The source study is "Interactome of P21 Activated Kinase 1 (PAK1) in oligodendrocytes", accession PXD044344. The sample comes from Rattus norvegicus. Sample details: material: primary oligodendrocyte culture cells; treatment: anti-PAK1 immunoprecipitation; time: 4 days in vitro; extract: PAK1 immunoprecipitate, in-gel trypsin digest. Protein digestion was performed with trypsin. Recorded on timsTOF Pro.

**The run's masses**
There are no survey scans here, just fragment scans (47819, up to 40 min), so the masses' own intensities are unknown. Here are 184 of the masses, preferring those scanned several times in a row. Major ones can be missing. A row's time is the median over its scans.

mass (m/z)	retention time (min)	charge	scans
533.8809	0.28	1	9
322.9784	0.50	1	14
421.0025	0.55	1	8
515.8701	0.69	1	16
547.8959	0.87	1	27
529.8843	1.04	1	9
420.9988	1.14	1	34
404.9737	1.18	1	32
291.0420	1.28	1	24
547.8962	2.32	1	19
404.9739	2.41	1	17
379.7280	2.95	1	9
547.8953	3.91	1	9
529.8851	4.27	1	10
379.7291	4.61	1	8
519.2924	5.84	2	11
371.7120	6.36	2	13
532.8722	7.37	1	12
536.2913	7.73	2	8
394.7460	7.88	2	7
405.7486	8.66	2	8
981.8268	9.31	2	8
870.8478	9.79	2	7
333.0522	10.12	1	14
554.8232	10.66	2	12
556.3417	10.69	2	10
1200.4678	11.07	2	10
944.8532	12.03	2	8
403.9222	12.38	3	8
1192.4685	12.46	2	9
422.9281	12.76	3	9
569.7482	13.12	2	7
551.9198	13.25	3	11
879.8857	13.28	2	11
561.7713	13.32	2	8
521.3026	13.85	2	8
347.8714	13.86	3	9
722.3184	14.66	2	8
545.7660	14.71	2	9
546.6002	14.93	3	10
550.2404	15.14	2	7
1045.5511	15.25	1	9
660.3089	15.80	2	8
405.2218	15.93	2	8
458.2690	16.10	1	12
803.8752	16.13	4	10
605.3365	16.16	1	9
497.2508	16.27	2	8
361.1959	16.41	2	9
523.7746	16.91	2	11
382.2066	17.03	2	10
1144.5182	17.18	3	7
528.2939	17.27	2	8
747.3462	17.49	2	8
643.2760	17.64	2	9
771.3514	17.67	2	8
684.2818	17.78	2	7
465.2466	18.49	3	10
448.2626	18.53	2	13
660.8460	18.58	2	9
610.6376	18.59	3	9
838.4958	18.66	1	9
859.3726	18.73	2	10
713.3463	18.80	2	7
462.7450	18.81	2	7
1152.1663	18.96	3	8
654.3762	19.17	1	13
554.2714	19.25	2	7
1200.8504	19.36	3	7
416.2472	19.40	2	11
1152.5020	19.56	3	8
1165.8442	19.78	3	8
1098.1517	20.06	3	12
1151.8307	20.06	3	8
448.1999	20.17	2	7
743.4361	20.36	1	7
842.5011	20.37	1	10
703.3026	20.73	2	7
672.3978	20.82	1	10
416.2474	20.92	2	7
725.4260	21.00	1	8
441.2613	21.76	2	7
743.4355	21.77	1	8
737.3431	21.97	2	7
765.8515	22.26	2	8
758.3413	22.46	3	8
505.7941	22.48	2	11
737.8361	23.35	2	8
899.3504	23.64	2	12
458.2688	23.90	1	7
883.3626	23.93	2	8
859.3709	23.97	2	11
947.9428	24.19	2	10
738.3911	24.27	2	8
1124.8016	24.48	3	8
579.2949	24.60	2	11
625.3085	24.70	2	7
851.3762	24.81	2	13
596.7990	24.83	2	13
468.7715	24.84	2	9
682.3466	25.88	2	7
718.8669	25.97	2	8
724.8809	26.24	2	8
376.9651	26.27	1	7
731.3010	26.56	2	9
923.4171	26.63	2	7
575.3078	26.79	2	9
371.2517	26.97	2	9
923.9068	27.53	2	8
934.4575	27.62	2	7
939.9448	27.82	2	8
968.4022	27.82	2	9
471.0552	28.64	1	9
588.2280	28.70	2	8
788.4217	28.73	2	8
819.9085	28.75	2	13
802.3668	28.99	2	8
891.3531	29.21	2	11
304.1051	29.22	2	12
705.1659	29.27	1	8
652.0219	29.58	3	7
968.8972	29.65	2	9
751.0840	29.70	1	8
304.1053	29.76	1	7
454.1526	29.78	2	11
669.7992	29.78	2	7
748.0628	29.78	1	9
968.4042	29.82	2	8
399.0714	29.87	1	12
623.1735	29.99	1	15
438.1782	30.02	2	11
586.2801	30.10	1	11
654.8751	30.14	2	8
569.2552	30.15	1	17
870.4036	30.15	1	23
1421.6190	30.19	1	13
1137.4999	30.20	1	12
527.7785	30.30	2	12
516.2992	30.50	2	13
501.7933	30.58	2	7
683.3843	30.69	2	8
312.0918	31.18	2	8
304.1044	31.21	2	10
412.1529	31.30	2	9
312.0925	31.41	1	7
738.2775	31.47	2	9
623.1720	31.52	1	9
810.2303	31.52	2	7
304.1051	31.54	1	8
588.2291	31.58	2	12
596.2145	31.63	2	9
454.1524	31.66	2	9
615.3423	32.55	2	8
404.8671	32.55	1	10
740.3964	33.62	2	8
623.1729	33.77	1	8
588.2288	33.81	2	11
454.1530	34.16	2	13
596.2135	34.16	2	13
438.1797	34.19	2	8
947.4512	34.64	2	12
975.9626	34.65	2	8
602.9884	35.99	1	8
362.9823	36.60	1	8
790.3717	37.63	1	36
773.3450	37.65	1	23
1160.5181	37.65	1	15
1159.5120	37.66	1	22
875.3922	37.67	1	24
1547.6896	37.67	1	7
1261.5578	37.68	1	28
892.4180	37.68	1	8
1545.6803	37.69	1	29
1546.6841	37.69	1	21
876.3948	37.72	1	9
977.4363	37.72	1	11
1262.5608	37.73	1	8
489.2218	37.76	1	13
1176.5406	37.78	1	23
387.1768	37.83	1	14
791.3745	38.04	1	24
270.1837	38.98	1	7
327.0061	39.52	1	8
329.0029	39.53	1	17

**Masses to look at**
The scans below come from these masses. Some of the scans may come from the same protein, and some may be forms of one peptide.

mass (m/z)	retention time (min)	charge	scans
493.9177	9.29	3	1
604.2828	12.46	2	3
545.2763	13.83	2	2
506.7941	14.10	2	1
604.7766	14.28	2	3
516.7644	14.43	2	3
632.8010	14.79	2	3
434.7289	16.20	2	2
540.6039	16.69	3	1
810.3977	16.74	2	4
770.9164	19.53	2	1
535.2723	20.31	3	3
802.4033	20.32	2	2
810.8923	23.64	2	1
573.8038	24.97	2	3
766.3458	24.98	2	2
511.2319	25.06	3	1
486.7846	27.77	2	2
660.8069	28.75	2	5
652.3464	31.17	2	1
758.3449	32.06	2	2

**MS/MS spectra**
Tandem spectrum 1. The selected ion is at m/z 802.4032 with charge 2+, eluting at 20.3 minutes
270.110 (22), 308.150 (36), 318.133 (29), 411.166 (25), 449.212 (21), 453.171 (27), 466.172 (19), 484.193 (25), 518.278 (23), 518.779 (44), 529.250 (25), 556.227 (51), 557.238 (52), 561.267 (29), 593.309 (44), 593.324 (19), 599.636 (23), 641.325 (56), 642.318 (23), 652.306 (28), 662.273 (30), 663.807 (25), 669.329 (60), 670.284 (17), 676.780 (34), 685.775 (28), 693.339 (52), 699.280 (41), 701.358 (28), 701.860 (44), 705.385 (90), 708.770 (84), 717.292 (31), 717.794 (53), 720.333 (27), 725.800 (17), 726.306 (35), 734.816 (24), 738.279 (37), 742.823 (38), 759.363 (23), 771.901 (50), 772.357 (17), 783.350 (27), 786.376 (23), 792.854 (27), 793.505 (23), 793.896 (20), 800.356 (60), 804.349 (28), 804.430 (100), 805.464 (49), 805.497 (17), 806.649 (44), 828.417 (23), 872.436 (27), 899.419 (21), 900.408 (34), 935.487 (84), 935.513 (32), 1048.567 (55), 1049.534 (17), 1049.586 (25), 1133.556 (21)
What it could be:
* TTESHLMVTSQTLR | 0.90
Source protein: DCC-interacting protein 13-beta (Appl2, B4F779)
Fragment annotation: b5 (556.227), y10++ (593.324), a6 (641.325), b6 (669.329), y12++ (701.358), y12++ 13C (701.860), y6 (705.385), a7 (772.357), parent-NH3++ (793.896), b7 (800.356), b8 (899.419), y8 (935.487), y9 (1048.567)

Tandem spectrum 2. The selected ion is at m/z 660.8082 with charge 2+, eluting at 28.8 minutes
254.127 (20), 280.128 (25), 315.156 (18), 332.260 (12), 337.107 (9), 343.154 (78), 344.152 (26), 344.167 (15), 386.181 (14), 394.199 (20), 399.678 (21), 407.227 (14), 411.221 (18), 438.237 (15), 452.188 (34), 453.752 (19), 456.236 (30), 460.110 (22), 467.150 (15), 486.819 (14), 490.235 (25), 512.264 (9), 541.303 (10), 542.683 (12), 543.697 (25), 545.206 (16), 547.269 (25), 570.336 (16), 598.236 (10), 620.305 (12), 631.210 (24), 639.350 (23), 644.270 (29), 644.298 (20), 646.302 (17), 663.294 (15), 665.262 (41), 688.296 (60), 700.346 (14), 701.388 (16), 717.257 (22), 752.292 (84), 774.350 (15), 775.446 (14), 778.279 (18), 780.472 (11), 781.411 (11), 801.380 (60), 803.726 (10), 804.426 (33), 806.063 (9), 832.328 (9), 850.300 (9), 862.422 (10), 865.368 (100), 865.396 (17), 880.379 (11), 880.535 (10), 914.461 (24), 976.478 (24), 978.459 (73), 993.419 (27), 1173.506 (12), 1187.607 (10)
What it could be: unknown

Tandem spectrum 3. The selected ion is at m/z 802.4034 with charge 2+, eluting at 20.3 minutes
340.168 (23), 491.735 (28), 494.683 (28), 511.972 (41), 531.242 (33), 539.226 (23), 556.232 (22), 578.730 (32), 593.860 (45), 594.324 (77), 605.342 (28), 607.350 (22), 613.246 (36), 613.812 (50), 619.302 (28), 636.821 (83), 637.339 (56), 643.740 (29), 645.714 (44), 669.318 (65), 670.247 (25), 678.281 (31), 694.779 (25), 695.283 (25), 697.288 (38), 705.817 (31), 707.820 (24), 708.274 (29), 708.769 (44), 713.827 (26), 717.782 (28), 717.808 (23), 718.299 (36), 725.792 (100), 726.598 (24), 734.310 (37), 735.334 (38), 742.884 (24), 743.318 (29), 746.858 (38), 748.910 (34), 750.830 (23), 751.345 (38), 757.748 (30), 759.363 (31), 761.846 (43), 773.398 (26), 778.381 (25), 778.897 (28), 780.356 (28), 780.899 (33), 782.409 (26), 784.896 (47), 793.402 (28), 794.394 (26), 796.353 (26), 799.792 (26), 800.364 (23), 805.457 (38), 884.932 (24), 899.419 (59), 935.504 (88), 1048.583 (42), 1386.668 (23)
The same precursor as scan 1 and at about the same time. Recurring here: that scan's b5, b6, b7, b8, y8 and y9.
What it could be:
* TTESHLMVTSQTLR | 0.90
Source protein: DCC-interacting protein 13-beta (Appl2, B4F779)
Fragment annotation: b9-H2O++ (491.735), b5 (556.232), b6 (669.318), y13-H2O++ (742.884), parent-H2O++ (793.402), b7 (800.364), b8 (899.419), y8 (935.504), y9 (1048.583)

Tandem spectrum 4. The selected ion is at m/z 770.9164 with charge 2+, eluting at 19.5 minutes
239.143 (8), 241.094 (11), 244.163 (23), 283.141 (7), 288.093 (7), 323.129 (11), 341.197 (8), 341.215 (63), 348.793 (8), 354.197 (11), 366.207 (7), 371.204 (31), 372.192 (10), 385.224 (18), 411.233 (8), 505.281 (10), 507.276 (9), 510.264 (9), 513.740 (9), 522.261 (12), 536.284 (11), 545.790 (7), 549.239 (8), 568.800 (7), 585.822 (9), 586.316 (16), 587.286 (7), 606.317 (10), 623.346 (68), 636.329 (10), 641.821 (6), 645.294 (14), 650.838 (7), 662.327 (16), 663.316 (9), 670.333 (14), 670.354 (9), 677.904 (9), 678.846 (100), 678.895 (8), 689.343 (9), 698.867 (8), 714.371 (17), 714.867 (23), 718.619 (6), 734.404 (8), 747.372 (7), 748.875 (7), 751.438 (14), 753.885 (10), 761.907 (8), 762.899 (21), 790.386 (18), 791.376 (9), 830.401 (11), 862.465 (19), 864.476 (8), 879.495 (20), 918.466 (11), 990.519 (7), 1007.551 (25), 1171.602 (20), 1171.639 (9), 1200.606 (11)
What it could be:
* LSWFQQKPGQPPK | 0.99
Fragment annotation: y2 (244.163), y3 (341.215), int QKPG (411.233), int SWFQ (549.239), y6-NH3 (606.317), y6 (623.346), b5-NH3 (645.294), b5 (662.327), b12-NH3++ (689.343), y12++ (714.371), y12++ 13C (714.867), y7-NH3 (734.404), y7 (751.438), parent-H2O++ (761.907), b6 (790.386), y8-NH3 (862.465), y8 (879.495), b7 (918.466), y9-NH3 (990.519), y9 (1007.551), b10 (1200.606)

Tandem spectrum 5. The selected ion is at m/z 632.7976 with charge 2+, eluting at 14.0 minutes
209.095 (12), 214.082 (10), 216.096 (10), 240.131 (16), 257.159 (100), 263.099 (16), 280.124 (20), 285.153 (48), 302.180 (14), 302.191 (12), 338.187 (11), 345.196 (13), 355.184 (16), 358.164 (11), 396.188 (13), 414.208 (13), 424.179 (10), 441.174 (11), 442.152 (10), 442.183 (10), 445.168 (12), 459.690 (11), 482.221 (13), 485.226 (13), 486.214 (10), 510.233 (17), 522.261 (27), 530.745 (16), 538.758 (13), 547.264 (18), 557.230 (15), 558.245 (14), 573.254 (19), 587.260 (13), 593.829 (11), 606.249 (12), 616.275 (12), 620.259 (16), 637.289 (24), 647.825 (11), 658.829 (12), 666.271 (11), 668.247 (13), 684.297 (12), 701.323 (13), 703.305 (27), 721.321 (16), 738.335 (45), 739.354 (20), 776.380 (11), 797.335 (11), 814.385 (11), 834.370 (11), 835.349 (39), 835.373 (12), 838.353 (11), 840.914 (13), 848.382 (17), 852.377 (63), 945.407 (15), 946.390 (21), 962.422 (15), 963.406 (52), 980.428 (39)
What it could be:
* [Carbamidomethyl]-NLQNTDNKFN | 0.85
Source protein: BAG family molecular chaperone regulator 2 (Bag2, B0BN74)
Fragment annotation: int NT (216.096), a2 (257.159), y2-NH3 (263.099), y2 (280.124), b2 (285.153), b3-NH3 (396.188), b4-NH3 (510.233), y4 (522.261), y9++ (547.264), y5-NH3 (620.259), y5 (637.289), y6 (738.335), y7-H2O (834.370), y7-NH3 (835.349), y7 (852.377), y8-H2O (962.422), y8-NH3 (963.406), y8 (980.428)

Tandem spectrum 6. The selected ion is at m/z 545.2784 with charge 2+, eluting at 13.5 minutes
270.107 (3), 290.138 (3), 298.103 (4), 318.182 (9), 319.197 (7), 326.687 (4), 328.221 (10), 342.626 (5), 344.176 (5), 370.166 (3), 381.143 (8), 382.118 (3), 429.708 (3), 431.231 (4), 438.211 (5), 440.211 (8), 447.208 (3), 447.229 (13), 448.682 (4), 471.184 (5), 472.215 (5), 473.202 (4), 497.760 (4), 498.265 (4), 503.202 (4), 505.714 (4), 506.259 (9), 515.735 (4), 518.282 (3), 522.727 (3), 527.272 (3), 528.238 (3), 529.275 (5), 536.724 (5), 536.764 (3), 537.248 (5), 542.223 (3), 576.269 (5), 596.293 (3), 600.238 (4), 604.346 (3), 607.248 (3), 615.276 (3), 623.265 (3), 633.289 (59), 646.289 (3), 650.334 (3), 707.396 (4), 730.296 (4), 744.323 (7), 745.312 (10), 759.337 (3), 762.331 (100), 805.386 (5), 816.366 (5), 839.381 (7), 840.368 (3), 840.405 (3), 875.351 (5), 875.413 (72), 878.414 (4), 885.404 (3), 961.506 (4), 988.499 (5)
What it could be:
* TLLEAE[Carbamidomethyl]NSR | 0.55
* TLLEE[Carbamidomethyl]ANSR | 0.05
These differ by one swap of neighbours.
Source protein: Nestin (Nes, P21263), if the peptide is right
Fragment annotation (top candidate): b3 (328.221), y7++ (438.211), parent-NH3++ (536.764), y5-H2O (615.276), y5 (633.289), y6-H2O (744.323), y6-NH3 (745.312), y6 (762.331), y7 (875.413), y8 (988.499)

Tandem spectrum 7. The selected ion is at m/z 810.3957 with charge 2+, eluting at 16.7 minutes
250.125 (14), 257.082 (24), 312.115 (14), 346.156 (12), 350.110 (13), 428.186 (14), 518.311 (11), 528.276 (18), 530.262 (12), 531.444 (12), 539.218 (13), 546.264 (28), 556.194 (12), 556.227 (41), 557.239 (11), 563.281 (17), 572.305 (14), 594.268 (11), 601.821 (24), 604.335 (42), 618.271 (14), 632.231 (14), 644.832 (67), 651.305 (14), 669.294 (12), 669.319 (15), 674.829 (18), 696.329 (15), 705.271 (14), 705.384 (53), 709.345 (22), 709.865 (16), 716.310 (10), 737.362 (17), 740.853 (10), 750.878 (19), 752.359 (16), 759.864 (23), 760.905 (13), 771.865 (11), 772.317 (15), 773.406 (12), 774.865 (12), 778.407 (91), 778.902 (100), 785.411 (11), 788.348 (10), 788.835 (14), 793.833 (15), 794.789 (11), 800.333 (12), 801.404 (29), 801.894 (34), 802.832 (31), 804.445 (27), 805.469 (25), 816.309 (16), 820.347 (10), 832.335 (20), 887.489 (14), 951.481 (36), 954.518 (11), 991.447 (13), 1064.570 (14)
Compared with scan 3, this peptide measures about 15.98 Da heavier. The peaks in common include scan 3's b5 and b6. Moved by the same mass: scan 3's y8 to 951.481, y9 to 1064.570.
What it could be:
* TTESHLM[Oxidation]VTSQTLR | 0.90
Source protein: DCC-interacting protein 13-beta (Appl2, B4F779)
Fragment annotation: b5 (556.227), y5 (604.335), y11++ (644.832), b6-H2O (651.305), b6 (669.319), y6 (705.384), y12++ (709.345), y13-H2O++ (750.878), y13++ (759.864), parent-H2O++ (801.404), parent-NH3++ (801.894), y7 (804.445), y8-CH4SO (887.489), y8 (951.481), y9 (1064.570)

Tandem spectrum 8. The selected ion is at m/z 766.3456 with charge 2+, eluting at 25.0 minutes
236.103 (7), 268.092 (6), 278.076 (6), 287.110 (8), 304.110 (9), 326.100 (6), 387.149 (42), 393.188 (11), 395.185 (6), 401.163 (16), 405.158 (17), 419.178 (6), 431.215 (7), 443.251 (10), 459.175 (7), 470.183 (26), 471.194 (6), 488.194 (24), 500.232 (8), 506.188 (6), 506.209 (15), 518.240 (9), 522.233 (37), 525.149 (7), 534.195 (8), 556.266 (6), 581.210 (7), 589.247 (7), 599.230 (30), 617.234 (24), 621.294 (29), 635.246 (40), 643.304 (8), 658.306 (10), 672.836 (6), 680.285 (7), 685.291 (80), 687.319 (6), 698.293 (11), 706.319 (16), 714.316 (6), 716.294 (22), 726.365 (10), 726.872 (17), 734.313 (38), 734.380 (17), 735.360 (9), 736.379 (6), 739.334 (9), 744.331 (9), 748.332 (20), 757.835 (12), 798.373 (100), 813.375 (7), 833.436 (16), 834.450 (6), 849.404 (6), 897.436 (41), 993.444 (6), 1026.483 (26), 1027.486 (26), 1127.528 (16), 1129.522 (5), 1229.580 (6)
What it could be:
* TDSTTEVIYEAM[Oxidation]R | 0.99
Source protein: DCC-interacting protein 13-beta (Appl2, B4F779)
Fragment annotation: b3 (304.110), b4-H2O (387.149), y3 (393.188), b4 (405.158), b5-H2O (488.194), b5 (506.209), y4 (522.233), b6-H2O (617.234), y5-CH4SO (621.294), b6 (635.246), y11++ (658.306), y5 (685.291), a7 (706.319), b7 (734.313), y6-CH4SO (734.380), parent-NH3++ (757.835), y6 (798.373), y7 (897.436), y8 (1026.483), y8 13C (1027.486), y9 (1127.528)

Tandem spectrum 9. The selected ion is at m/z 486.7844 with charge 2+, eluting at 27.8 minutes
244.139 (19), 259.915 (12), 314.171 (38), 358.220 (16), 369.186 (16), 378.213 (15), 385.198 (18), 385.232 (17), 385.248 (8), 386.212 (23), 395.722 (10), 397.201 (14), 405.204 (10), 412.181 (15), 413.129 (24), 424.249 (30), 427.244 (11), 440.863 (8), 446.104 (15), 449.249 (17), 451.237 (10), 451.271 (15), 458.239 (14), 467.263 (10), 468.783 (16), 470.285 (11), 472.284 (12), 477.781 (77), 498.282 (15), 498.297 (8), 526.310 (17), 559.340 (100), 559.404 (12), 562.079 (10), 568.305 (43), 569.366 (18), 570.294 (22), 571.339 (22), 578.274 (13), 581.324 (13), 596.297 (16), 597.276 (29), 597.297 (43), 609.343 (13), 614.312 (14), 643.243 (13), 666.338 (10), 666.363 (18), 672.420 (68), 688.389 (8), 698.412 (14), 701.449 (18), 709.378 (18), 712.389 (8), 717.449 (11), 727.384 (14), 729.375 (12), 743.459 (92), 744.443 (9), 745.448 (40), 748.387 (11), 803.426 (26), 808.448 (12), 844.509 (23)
What it could be:
* QTALAELVK | 0.90
Source protein: Albumin (Alb, P02770)
Fragment annotation: int LAE (314.171), b4-NH3 (397.201), b5-H2O (467.263), y4-H2O (470.285), parent-H2O++ (477.781), y5 (559.340), b6-H2O (596.297), b6-NH3 (597.297), b6 (614.312), y6 (672.420), b7-H2O (709.378), b7 (727.384), y7 (743.459), b8-H2O (808.448), y8 (844.509)

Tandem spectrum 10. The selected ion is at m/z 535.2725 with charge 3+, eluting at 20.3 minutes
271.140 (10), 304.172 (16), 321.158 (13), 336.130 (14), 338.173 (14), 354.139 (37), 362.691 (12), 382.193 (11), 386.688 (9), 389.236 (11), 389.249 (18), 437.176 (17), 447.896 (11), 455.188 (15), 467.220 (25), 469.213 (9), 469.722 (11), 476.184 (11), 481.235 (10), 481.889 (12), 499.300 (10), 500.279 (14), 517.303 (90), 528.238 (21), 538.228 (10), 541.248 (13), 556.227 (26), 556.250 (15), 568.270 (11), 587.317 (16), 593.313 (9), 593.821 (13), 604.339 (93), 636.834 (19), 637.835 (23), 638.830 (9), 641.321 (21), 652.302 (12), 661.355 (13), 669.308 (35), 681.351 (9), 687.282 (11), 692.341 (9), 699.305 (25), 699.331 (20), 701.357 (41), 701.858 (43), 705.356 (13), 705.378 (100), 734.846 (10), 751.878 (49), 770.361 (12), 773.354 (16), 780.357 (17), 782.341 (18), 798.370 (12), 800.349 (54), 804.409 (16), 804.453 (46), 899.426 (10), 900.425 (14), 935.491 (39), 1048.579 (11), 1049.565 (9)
The same neutral mass as scan 3, at another charge and at about the same time. The peaks in common include that scan's b5, b6, b7, b8, y8 and y9.
What it could be:
* TTESHLMVTSQTLR | 0.99
Source protein: DCC-interacting protein 13-beta (Appl2, B4F779)
Fragment annotation: int ESH (354.139), y3 (389.249), int TESH (455.188), int ESHL (467.220), y4-H2O (499.300), y4-NH3 (500.279), y4 (517.303), a5 (528.238), b5-H2O (538.228), b5 (556.227), y5-NH3 (587.317), y10++ (593.313), y5 (604.339), y11++ (636.834), a6 (641.321), b6 (669.308), y12-H2O++ (692.341), y12++ (701.357), y12++ 13C (701.858), y6 (705.378), y13++ (751.878), b7-H2O (782.341), b7 (800.349), y7 (804.453), b8 (899.426), y8 (935.491), y9 (1048.579)

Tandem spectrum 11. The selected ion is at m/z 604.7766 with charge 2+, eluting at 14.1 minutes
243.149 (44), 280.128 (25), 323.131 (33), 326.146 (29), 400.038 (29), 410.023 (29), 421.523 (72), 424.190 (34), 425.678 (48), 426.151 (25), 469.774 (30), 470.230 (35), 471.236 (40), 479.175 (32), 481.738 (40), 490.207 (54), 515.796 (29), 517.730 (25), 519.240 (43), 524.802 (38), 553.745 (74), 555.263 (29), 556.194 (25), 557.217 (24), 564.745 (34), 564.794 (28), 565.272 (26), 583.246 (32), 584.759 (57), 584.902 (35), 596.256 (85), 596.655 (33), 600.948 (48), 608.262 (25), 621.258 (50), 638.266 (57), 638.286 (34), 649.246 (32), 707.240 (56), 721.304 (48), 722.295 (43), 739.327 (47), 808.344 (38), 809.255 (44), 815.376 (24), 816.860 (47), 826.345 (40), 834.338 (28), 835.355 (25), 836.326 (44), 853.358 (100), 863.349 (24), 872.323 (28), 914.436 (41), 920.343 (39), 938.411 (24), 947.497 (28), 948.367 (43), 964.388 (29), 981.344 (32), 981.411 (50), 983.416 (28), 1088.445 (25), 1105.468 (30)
What it could be:
* NLQNTDN[Deamidated]KFN | 0.85
* NLQNTDNKFN[Deamidated] | 0.10
Positional isomers that this scan does not fully resolve.
Source protein: BAG family molecular chaperone regulator 2 (Bag2, B0BN74)
Fragment annotation (top candidate): y2 (280.128), b4 (470.230), parent-NH3++ (596.256), y5-NH3 (621.258), y5 (638.286), y6-H2O (721.304), y6-NH3 (722.295), y6 (739.327), y7-H2O (835.355), y7-NH3 (836.326), y7 (853.358), y8-NH3 (964.388), y8 (981.411)

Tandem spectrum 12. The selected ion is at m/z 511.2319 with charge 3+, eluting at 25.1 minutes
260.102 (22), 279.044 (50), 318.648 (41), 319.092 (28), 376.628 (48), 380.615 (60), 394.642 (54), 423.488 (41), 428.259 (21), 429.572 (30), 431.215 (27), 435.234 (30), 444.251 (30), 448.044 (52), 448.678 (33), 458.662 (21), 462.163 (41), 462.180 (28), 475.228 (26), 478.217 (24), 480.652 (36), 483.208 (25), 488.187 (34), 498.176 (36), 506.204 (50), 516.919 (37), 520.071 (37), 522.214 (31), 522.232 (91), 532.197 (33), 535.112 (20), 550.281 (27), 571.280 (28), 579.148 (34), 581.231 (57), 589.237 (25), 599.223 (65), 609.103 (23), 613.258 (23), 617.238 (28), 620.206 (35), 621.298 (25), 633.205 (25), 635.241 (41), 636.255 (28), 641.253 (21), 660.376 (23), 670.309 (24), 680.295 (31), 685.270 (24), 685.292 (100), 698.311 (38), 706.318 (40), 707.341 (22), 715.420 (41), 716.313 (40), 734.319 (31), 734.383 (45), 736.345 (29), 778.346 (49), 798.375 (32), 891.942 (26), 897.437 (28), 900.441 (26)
Same neutral mass as scan 8, at another charge and at about the same time. Shared peaks include scan 8's b5, b6, b7, y4, y5, y6 and y7.
What it could be:
* TDSTTEVIYEAM[Oxidation]R | 0.90
Source protein: DCC-interacting protein 13-beta (Appl2, B4F779)
Fragment annotation: b5-H2O (488.187), b5 (506.204), y4 (522.232), b6-H2O (617.238), y5-CH4SO (621.298), b6 (635.241), y5 (685.292), a7 (706.318), b7-H2O (716.313), b7 (734.319), y6 (798.375), y7 (897.437)

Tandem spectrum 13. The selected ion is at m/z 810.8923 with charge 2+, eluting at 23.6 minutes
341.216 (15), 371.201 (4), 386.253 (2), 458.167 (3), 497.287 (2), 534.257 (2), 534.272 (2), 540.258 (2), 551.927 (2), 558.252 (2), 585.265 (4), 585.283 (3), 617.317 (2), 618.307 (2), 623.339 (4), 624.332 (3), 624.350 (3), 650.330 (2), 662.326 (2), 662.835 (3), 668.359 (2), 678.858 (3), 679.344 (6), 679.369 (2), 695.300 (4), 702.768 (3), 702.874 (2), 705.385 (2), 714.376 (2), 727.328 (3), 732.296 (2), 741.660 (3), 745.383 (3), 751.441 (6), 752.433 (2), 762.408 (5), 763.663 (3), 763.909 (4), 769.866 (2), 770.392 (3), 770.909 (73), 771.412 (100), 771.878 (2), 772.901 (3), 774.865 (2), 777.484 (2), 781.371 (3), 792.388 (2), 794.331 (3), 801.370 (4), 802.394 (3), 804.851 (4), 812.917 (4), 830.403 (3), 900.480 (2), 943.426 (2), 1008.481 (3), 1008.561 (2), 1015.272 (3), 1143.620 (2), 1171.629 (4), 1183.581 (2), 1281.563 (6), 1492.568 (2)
What it could be: none found

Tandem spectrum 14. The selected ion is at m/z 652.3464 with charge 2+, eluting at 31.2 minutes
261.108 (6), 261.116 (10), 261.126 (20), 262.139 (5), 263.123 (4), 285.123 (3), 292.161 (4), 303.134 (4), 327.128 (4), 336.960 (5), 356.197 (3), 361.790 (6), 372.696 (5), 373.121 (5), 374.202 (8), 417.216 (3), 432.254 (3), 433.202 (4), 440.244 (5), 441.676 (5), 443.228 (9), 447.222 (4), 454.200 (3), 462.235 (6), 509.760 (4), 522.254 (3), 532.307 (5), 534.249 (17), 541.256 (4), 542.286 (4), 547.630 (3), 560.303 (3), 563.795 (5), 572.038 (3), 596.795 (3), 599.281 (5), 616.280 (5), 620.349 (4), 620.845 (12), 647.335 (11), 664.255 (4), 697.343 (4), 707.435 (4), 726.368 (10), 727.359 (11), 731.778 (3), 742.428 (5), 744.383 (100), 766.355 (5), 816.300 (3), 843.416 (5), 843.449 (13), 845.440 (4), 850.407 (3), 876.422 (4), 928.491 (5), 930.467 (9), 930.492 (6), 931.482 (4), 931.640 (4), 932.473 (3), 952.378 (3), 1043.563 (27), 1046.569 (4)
What it could be:
* LM[Oxidation]LSVPLTNDGK | 0.99
Source protein: DCC-interacting protein 13-beta (Appl2, B4F779)
Fragment annotation: b2 (261.126), b3-H2O (356.197), y7++ (372.696), y4 (433.202), b4-H2O (443.228), int M[Oxidation]LSV (447.222), y5 (534.249), int PLTND (541.256), b5 (560.303), parent-CH4SO++ (620.349), y6 (647.335), y7-H2O (726.368), y7-NH3 (727.359), y7 (744.383), y8 (843.449), y9 (930.492), y10 (1043.563)

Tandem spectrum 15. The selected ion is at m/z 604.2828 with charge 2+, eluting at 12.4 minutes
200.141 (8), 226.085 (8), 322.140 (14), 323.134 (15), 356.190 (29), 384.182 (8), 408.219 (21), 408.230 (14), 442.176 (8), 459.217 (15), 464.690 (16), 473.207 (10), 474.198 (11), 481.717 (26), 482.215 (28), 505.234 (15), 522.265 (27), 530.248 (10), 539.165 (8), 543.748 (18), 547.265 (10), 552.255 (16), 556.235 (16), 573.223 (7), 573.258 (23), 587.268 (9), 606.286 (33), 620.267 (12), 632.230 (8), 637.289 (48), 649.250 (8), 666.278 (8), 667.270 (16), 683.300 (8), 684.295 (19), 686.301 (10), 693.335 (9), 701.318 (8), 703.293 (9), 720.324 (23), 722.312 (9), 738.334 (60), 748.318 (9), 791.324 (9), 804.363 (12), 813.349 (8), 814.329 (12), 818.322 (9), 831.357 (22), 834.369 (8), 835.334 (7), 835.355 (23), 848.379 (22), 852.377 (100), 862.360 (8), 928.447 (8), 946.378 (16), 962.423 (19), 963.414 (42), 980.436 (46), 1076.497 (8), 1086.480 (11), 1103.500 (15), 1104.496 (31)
Relative to scan 5, the neutral mass is about 57.03 Da lighter. The peaks in common include scan 5's y4, y5, y6, y7, y8 and y9++.
What it could be:
* NLQNTDNKFN | 0.99
Source protein: BAG family molecular chaperone regulator 2 (Bag2, B0BN74)
Fragment annotation: a2 (200.141), b3 (356.190), y3 (408.219), int TDNK (459.217), y8-H2O++ (481.717), y8-NH3++ (482.215), y4-NH3 (505.234), y4 (522.265), y9++ (547.265), y5-NH3 (620.267), y5 (637.289), b6 (686.301), y6-H2O (720.324), y6 (738.334), y7-H2O (834.369), y7-NH3 (835.355), y7 (852.377), b8 (928.447), y8-H2O (962.423), y8-NH3 (963.414), y8 (980.436), y9-NH3 (1076.497)

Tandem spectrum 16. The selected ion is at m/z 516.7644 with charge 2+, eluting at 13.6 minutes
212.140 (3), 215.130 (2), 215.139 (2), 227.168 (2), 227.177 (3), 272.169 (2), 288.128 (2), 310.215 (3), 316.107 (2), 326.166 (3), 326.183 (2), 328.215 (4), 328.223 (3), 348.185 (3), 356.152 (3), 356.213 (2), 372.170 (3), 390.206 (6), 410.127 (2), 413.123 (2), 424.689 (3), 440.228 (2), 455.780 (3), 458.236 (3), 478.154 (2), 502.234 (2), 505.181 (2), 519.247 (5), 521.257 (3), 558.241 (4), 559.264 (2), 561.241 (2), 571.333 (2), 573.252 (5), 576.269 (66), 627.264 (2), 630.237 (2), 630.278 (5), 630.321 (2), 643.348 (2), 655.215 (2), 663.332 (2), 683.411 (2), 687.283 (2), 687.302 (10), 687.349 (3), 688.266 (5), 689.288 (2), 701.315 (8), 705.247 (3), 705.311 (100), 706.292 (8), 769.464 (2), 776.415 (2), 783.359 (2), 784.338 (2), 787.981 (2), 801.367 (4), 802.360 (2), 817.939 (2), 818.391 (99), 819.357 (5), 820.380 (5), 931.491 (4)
What it could be:
* TLLEAENSR | 0.90
Source protein: Nestin (Nes, P21263)
Fragment annotation: b2 (215.139), b3-H2O (310.215), b3 (328.223), y5 (576.269), y6-H2O (687.302), y6 (705.311), y7-NH3 (801.367), y7 (818.391), y8 (931.491)

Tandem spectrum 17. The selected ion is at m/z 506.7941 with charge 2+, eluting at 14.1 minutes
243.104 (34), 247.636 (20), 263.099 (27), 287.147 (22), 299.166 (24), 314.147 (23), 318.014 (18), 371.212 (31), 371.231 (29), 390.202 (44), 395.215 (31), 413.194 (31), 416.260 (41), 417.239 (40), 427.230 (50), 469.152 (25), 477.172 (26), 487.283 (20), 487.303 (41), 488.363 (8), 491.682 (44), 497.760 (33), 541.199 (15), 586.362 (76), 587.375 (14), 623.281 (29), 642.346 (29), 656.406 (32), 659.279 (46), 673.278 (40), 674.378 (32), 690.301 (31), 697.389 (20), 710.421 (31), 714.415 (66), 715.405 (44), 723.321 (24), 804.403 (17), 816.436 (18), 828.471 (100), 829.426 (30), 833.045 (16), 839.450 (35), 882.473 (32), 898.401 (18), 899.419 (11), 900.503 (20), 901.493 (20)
What it could be:
* IANQVAIQR | 0.99
Source protein: Bromodomain containing 1 (Brd1, D3ZUW8)
Fragment annotation: b3 (299.166), int ANQ (314.147), y3 (416.260), b4 (427.230), y4 (487.303), y5 (586.362), y6-NH3 (697.389), b7 (710.421), y6 (714.415), y7 (828.471), y8-NH3 (882.473)

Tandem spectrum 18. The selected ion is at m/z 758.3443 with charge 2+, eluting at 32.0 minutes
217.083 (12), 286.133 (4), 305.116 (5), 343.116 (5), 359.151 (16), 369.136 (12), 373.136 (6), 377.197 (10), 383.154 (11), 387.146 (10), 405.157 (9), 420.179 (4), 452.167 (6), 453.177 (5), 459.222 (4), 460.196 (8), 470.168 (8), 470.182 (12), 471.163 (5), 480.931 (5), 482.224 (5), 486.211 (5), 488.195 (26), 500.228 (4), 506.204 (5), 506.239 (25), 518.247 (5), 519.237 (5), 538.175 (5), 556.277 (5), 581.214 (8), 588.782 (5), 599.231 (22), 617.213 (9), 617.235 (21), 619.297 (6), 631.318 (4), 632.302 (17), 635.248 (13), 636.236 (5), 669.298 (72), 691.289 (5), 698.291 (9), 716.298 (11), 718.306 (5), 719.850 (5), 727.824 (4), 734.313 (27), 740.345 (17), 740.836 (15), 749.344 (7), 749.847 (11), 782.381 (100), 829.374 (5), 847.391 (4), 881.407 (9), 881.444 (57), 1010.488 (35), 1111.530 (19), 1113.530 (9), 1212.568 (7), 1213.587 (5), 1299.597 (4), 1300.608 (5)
Against scan 12, this peptide measures about 16.00 Da lighter. Shared peaks include scan 12's b5, b6 and b7. Shifted by that mass: scan 12's y4 to 506.239, y5 to 669.298, y6 to 782.381, y7 to 881.444.
What it could be:
* TDSTTEVIYEAMR | 0.99
Source protein: DCC-interacting protein 13-beta (Appl2, B4F779)
Fragment annotation: b2 (217.083), y3 (377.197), b4-H2O (387.146), b4 (405.157), b5-H2O (488.195), b5 (506.204), y4 (506.239), y9++ (556.277), b6-H2O (617.235), b6 (635.248), y5 (669.298), b7-H2O (716.298), b7 (734.313), parent-H2O++ (749.344), parent-NH3++ (749.847), y6 (782.381), b8-H2O (829.374), b8 (847.391), y7 (881.444), y8 (1010.488), y9 (1111.530), y10 (1212.568), y11 (1299.597), y11 13C (1300.608)

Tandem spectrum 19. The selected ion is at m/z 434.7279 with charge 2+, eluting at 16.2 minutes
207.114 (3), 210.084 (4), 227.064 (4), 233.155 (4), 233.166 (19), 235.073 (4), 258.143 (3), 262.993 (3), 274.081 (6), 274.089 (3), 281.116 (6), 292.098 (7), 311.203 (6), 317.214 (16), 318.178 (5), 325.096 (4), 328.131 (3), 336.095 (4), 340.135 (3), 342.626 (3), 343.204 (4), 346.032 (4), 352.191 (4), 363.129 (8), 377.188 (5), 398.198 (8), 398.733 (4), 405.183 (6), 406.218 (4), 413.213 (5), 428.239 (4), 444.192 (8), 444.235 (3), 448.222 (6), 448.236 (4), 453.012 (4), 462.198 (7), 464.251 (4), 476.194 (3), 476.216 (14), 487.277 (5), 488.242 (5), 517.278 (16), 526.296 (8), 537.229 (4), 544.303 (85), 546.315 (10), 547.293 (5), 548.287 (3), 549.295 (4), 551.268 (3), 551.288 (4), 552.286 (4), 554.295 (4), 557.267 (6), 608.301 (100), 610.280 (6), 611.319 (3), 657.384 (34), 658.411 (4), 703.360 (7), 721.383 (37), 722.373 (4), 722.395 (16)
What it could be:
* FLGSM[Oxidation]AVK | 0.95
Source protein: DCC-interacting protein 13-beta (Appl2, B4F779)
Fragment annotation: a2 (233.166), int LGS (258.143), y3 (317.214), b3 (318.178), y7-H2O++ (352.191), int GSM[Oxidation]A (363.129), y4 (464.251), y6-CH4SO (544.303), y5 (551.288), y6 (608.301), y7-CH4SO (657.384), y7-H2O (703.360), y7 (721.383)

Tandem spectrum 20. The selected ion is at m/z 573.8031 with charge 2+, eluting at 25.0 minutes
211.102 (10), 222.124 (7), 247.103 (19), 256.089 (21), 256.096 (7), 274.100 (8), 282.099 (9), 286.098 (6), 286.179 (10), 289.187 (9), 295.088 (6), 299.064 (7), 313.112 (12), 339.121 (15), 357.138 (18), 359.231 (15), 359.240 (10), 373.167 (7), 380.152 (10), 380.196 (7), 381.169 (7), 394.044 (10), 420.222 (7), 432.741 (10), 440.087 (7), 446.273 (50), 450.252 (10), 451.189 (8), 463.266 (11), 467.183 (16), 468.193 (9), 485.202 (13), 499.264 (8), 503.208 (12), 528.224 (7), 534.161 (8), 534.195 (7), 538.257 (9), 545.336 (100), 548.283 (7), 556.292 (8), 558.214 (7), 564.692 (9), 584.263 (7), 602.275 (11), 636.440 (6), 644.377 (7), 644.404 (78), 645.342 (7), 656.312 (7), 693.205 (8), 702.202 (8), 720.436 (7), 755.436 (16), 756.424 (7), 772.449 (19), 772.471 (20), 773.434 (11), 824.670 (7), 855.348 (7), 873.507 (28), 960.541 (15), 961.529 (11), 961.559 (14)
What it could be: unassigned

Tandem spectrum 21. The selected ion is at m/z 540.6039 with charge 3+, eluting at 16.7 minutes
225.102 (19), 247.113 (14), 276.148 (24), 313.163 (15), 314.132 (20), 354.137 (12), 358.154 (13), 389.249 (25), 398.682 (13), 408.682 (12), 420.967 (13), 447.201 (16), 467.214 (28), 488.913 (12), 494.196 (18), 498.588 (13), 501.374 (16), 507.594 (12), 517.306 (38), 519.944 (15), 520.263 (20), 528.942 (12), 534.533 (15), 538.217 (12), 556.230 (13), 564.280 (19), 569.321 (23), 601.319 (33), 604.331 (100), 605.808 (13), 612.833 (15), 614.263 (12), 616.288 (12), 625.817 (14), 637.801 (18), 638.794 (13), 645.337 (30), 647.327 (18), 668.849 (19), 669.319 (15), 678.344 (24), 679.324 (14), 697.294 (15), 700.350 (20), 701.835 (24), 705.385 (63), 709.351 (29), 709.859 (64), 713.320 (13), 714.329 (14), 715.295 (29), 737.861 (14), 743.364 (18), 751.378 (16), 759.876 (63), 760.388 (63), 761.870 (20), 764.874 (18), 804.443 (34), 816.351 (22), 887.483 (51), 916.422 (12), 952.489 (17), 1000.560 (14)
Same neutral mass as scan 7, in a different charge state and at about the same time. Recurring here: scan 7's b5, b6, y5, y6, y7, y12++ and y13++.
What it could be:
* TTESHLM[Oxidation]VTSQTLR | 0.99
Source protein: DCC-interacting protein 13-beta (Appl2, B4F779)
Fragment annotation: b3-H2O (314.132), int ESH (354.137), y3 (389.249), b7++ (408.682), y4 (517.306), b5-H2O (538.217), b5 (556.230), y10-CH4SO++ (569.321), y10++ (601.319), y5 (604.331), b11++ (616.288), b6 (669.319), y12-H2O++ (700.350), y6 (705.385), y12++ (709.351), b13-H2O++ (714.329), y13-NH3++ (751.378), y13++ (759.876), y7 (804.443), b7 (816.351), y8-CH4SO (887.483)

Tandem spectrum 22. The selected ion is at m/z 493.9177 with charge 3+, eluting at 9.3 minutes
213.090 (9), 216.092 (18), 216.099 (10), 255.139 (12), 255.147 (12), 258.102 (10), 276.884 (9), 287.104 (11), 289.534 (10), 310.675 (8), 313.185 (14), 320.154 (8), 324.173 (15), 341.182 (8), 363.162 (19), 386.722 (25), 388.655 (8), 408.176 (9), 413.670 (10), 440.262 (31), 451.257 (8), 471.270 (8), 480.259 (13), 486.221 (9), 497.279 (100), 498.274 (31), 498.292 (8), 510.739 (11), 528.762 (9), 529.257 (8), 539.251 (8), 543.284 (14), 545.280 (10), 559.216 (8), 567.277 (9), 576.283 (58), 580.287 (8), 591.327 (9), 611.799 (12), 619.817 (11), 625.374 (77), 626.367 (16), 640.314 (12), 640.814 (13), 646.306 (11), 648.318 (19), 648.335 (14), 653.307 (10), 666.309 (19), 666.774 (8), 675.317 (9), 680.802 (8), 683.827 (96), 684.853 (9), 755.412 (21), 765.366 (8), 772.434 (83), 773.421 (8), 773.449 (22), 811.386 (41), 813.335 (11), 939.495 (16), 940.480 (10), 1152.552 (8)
What it could be:
* ISGAPDKYESEKR | 0.99
Source protein: Myelin-associated glycoprotein (Mag, P07722)
Fragment annotation: y9-H2O++ (567.277), y9++ (576.283), y10++ (611.799), y11++ (640.314), y11++ 13C (640.814), y5 (648.335), b12++ (653.307), y12-NH3++ (675.317), y12++ (683.827), y6 (811.386), y7 (939.495)
Probably co-isolated: SQFKGPAPR (2+, m/z 494.27): b3 (363.162), y5 (497.279), y6 (625.374), y7 (772.434)

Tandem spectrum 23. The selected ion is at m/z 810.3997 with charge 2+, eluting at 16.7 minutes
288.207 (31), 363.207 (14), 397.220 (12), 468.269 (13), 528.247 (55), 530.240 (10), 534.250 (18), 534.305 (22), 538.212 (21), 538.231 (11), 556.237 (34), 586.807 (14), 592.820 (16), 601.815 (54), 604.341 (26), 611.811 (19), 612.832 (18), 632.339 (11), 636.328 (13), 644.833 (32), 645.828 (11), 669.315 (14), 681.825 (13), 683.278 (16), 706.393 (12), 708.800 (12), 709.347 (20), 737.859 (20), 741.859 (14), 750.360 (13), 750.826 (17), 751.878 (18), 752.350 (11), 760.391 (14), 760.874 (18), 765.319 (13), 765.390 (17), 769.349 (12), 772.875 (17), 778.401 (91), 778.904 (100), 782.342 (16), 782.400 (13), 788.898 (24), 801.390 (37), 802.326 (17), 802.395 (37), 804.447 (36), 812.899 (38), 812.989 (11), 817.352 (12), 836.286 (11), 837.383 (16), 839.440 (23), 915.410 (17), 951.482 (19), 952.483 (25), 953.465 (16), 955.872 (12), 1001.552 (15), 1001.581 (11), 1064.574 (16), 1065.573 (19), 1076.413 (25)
Same neutral mass as scan 21, at another charge and at about the same time. The peaks in common include that scan's b5, b6, y5, y7 and y12++.
What it could be:
* TTESHLM[Oxidation]VTSQTLR | 0.99
Source protein: DCC-interacting protein 13-beta (Appl2, B4F779)
Fragment annotation: y2 (288.207), b5-H2O (538.231), b5 (556.237), y10-NH3++ (592.820), y5 (604.341), y11-CH4SO++ (612.832), y11-NH3++ (636.328), y11++ (644.833), b6 (669.315), y12++ (709.347), b7-CH4SO (752.350), parent-CH4SO++ (778.401), parent-CH4SO++ 13C (778.904), parent-H2O++ (801.390), y7 (804.447), b8 (915.410), y8 (951.482), y9 (1064.574), y9 13C (1065.573)

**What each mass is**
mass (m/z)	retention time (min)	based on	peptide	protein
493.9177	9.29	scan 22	ISGAPDKYESEKR	Mag
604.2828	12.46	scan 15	NLQNTDNKFN	Bag2
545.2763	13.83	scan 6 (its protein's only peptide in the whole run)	TLLEAE[Carbamidomethyl]NSR (uncertain)	Nes, if the peptide is right (rests on one peptide)
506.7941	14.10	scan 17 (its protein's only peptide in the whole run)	IANQVAIQR	Brd1 (rests on one peptide)
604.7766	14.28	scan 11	NLQNTDN[Deamidated]KFN (site uncertain)	Bag2
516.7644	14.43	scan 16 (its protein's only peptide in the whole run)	TLLEAENSR	Nes (rests on one peptide)
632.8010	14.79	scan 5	[Carbamidomethyl]-NLQNTDNKFN	Bag2
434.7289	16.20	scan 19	FLGSM[Oxidation]AVK	Appl2
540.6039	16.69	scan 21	TTESHLM[Oxidation]VTSQTLR	Appl2
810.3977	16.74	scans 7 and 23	TTESHLM[Oxidation]VTSQTLR	Appl2
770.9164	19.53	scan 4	LSWFQQKPGQPPK	-
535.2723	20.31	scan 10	TTESHLMVTSQTLR	Appl2
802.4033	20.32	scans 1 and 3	TTESHLMVTSQTLR	Appl2
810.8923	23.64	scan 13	unknown	-
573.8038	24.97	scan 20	unknown	-
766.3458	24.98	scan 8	TDSTTEVIYEAM[Oxidation]R	Appl2
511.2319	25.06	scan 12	TDSTTEVIYEAM[Oxidation]R	Appl2
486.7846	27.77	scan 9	QTALAELVK	Alb
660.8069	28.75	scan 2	unknown	-
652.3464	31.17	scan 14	LM[Oxidation]LSVPLTNDGK	Appl2
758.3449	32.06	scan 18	TDSTTEVIYEAMR	Appl2

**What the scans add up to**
- Scans 1, 3, 7, 8, 10, 12, 14, 18, 19, 21 and 23: 4 peptides of DCC-interacting protein 13-beta (Appl2, B4F779). These scans cover residues 496-516, 530-543 and 626-637 of its 662 residues.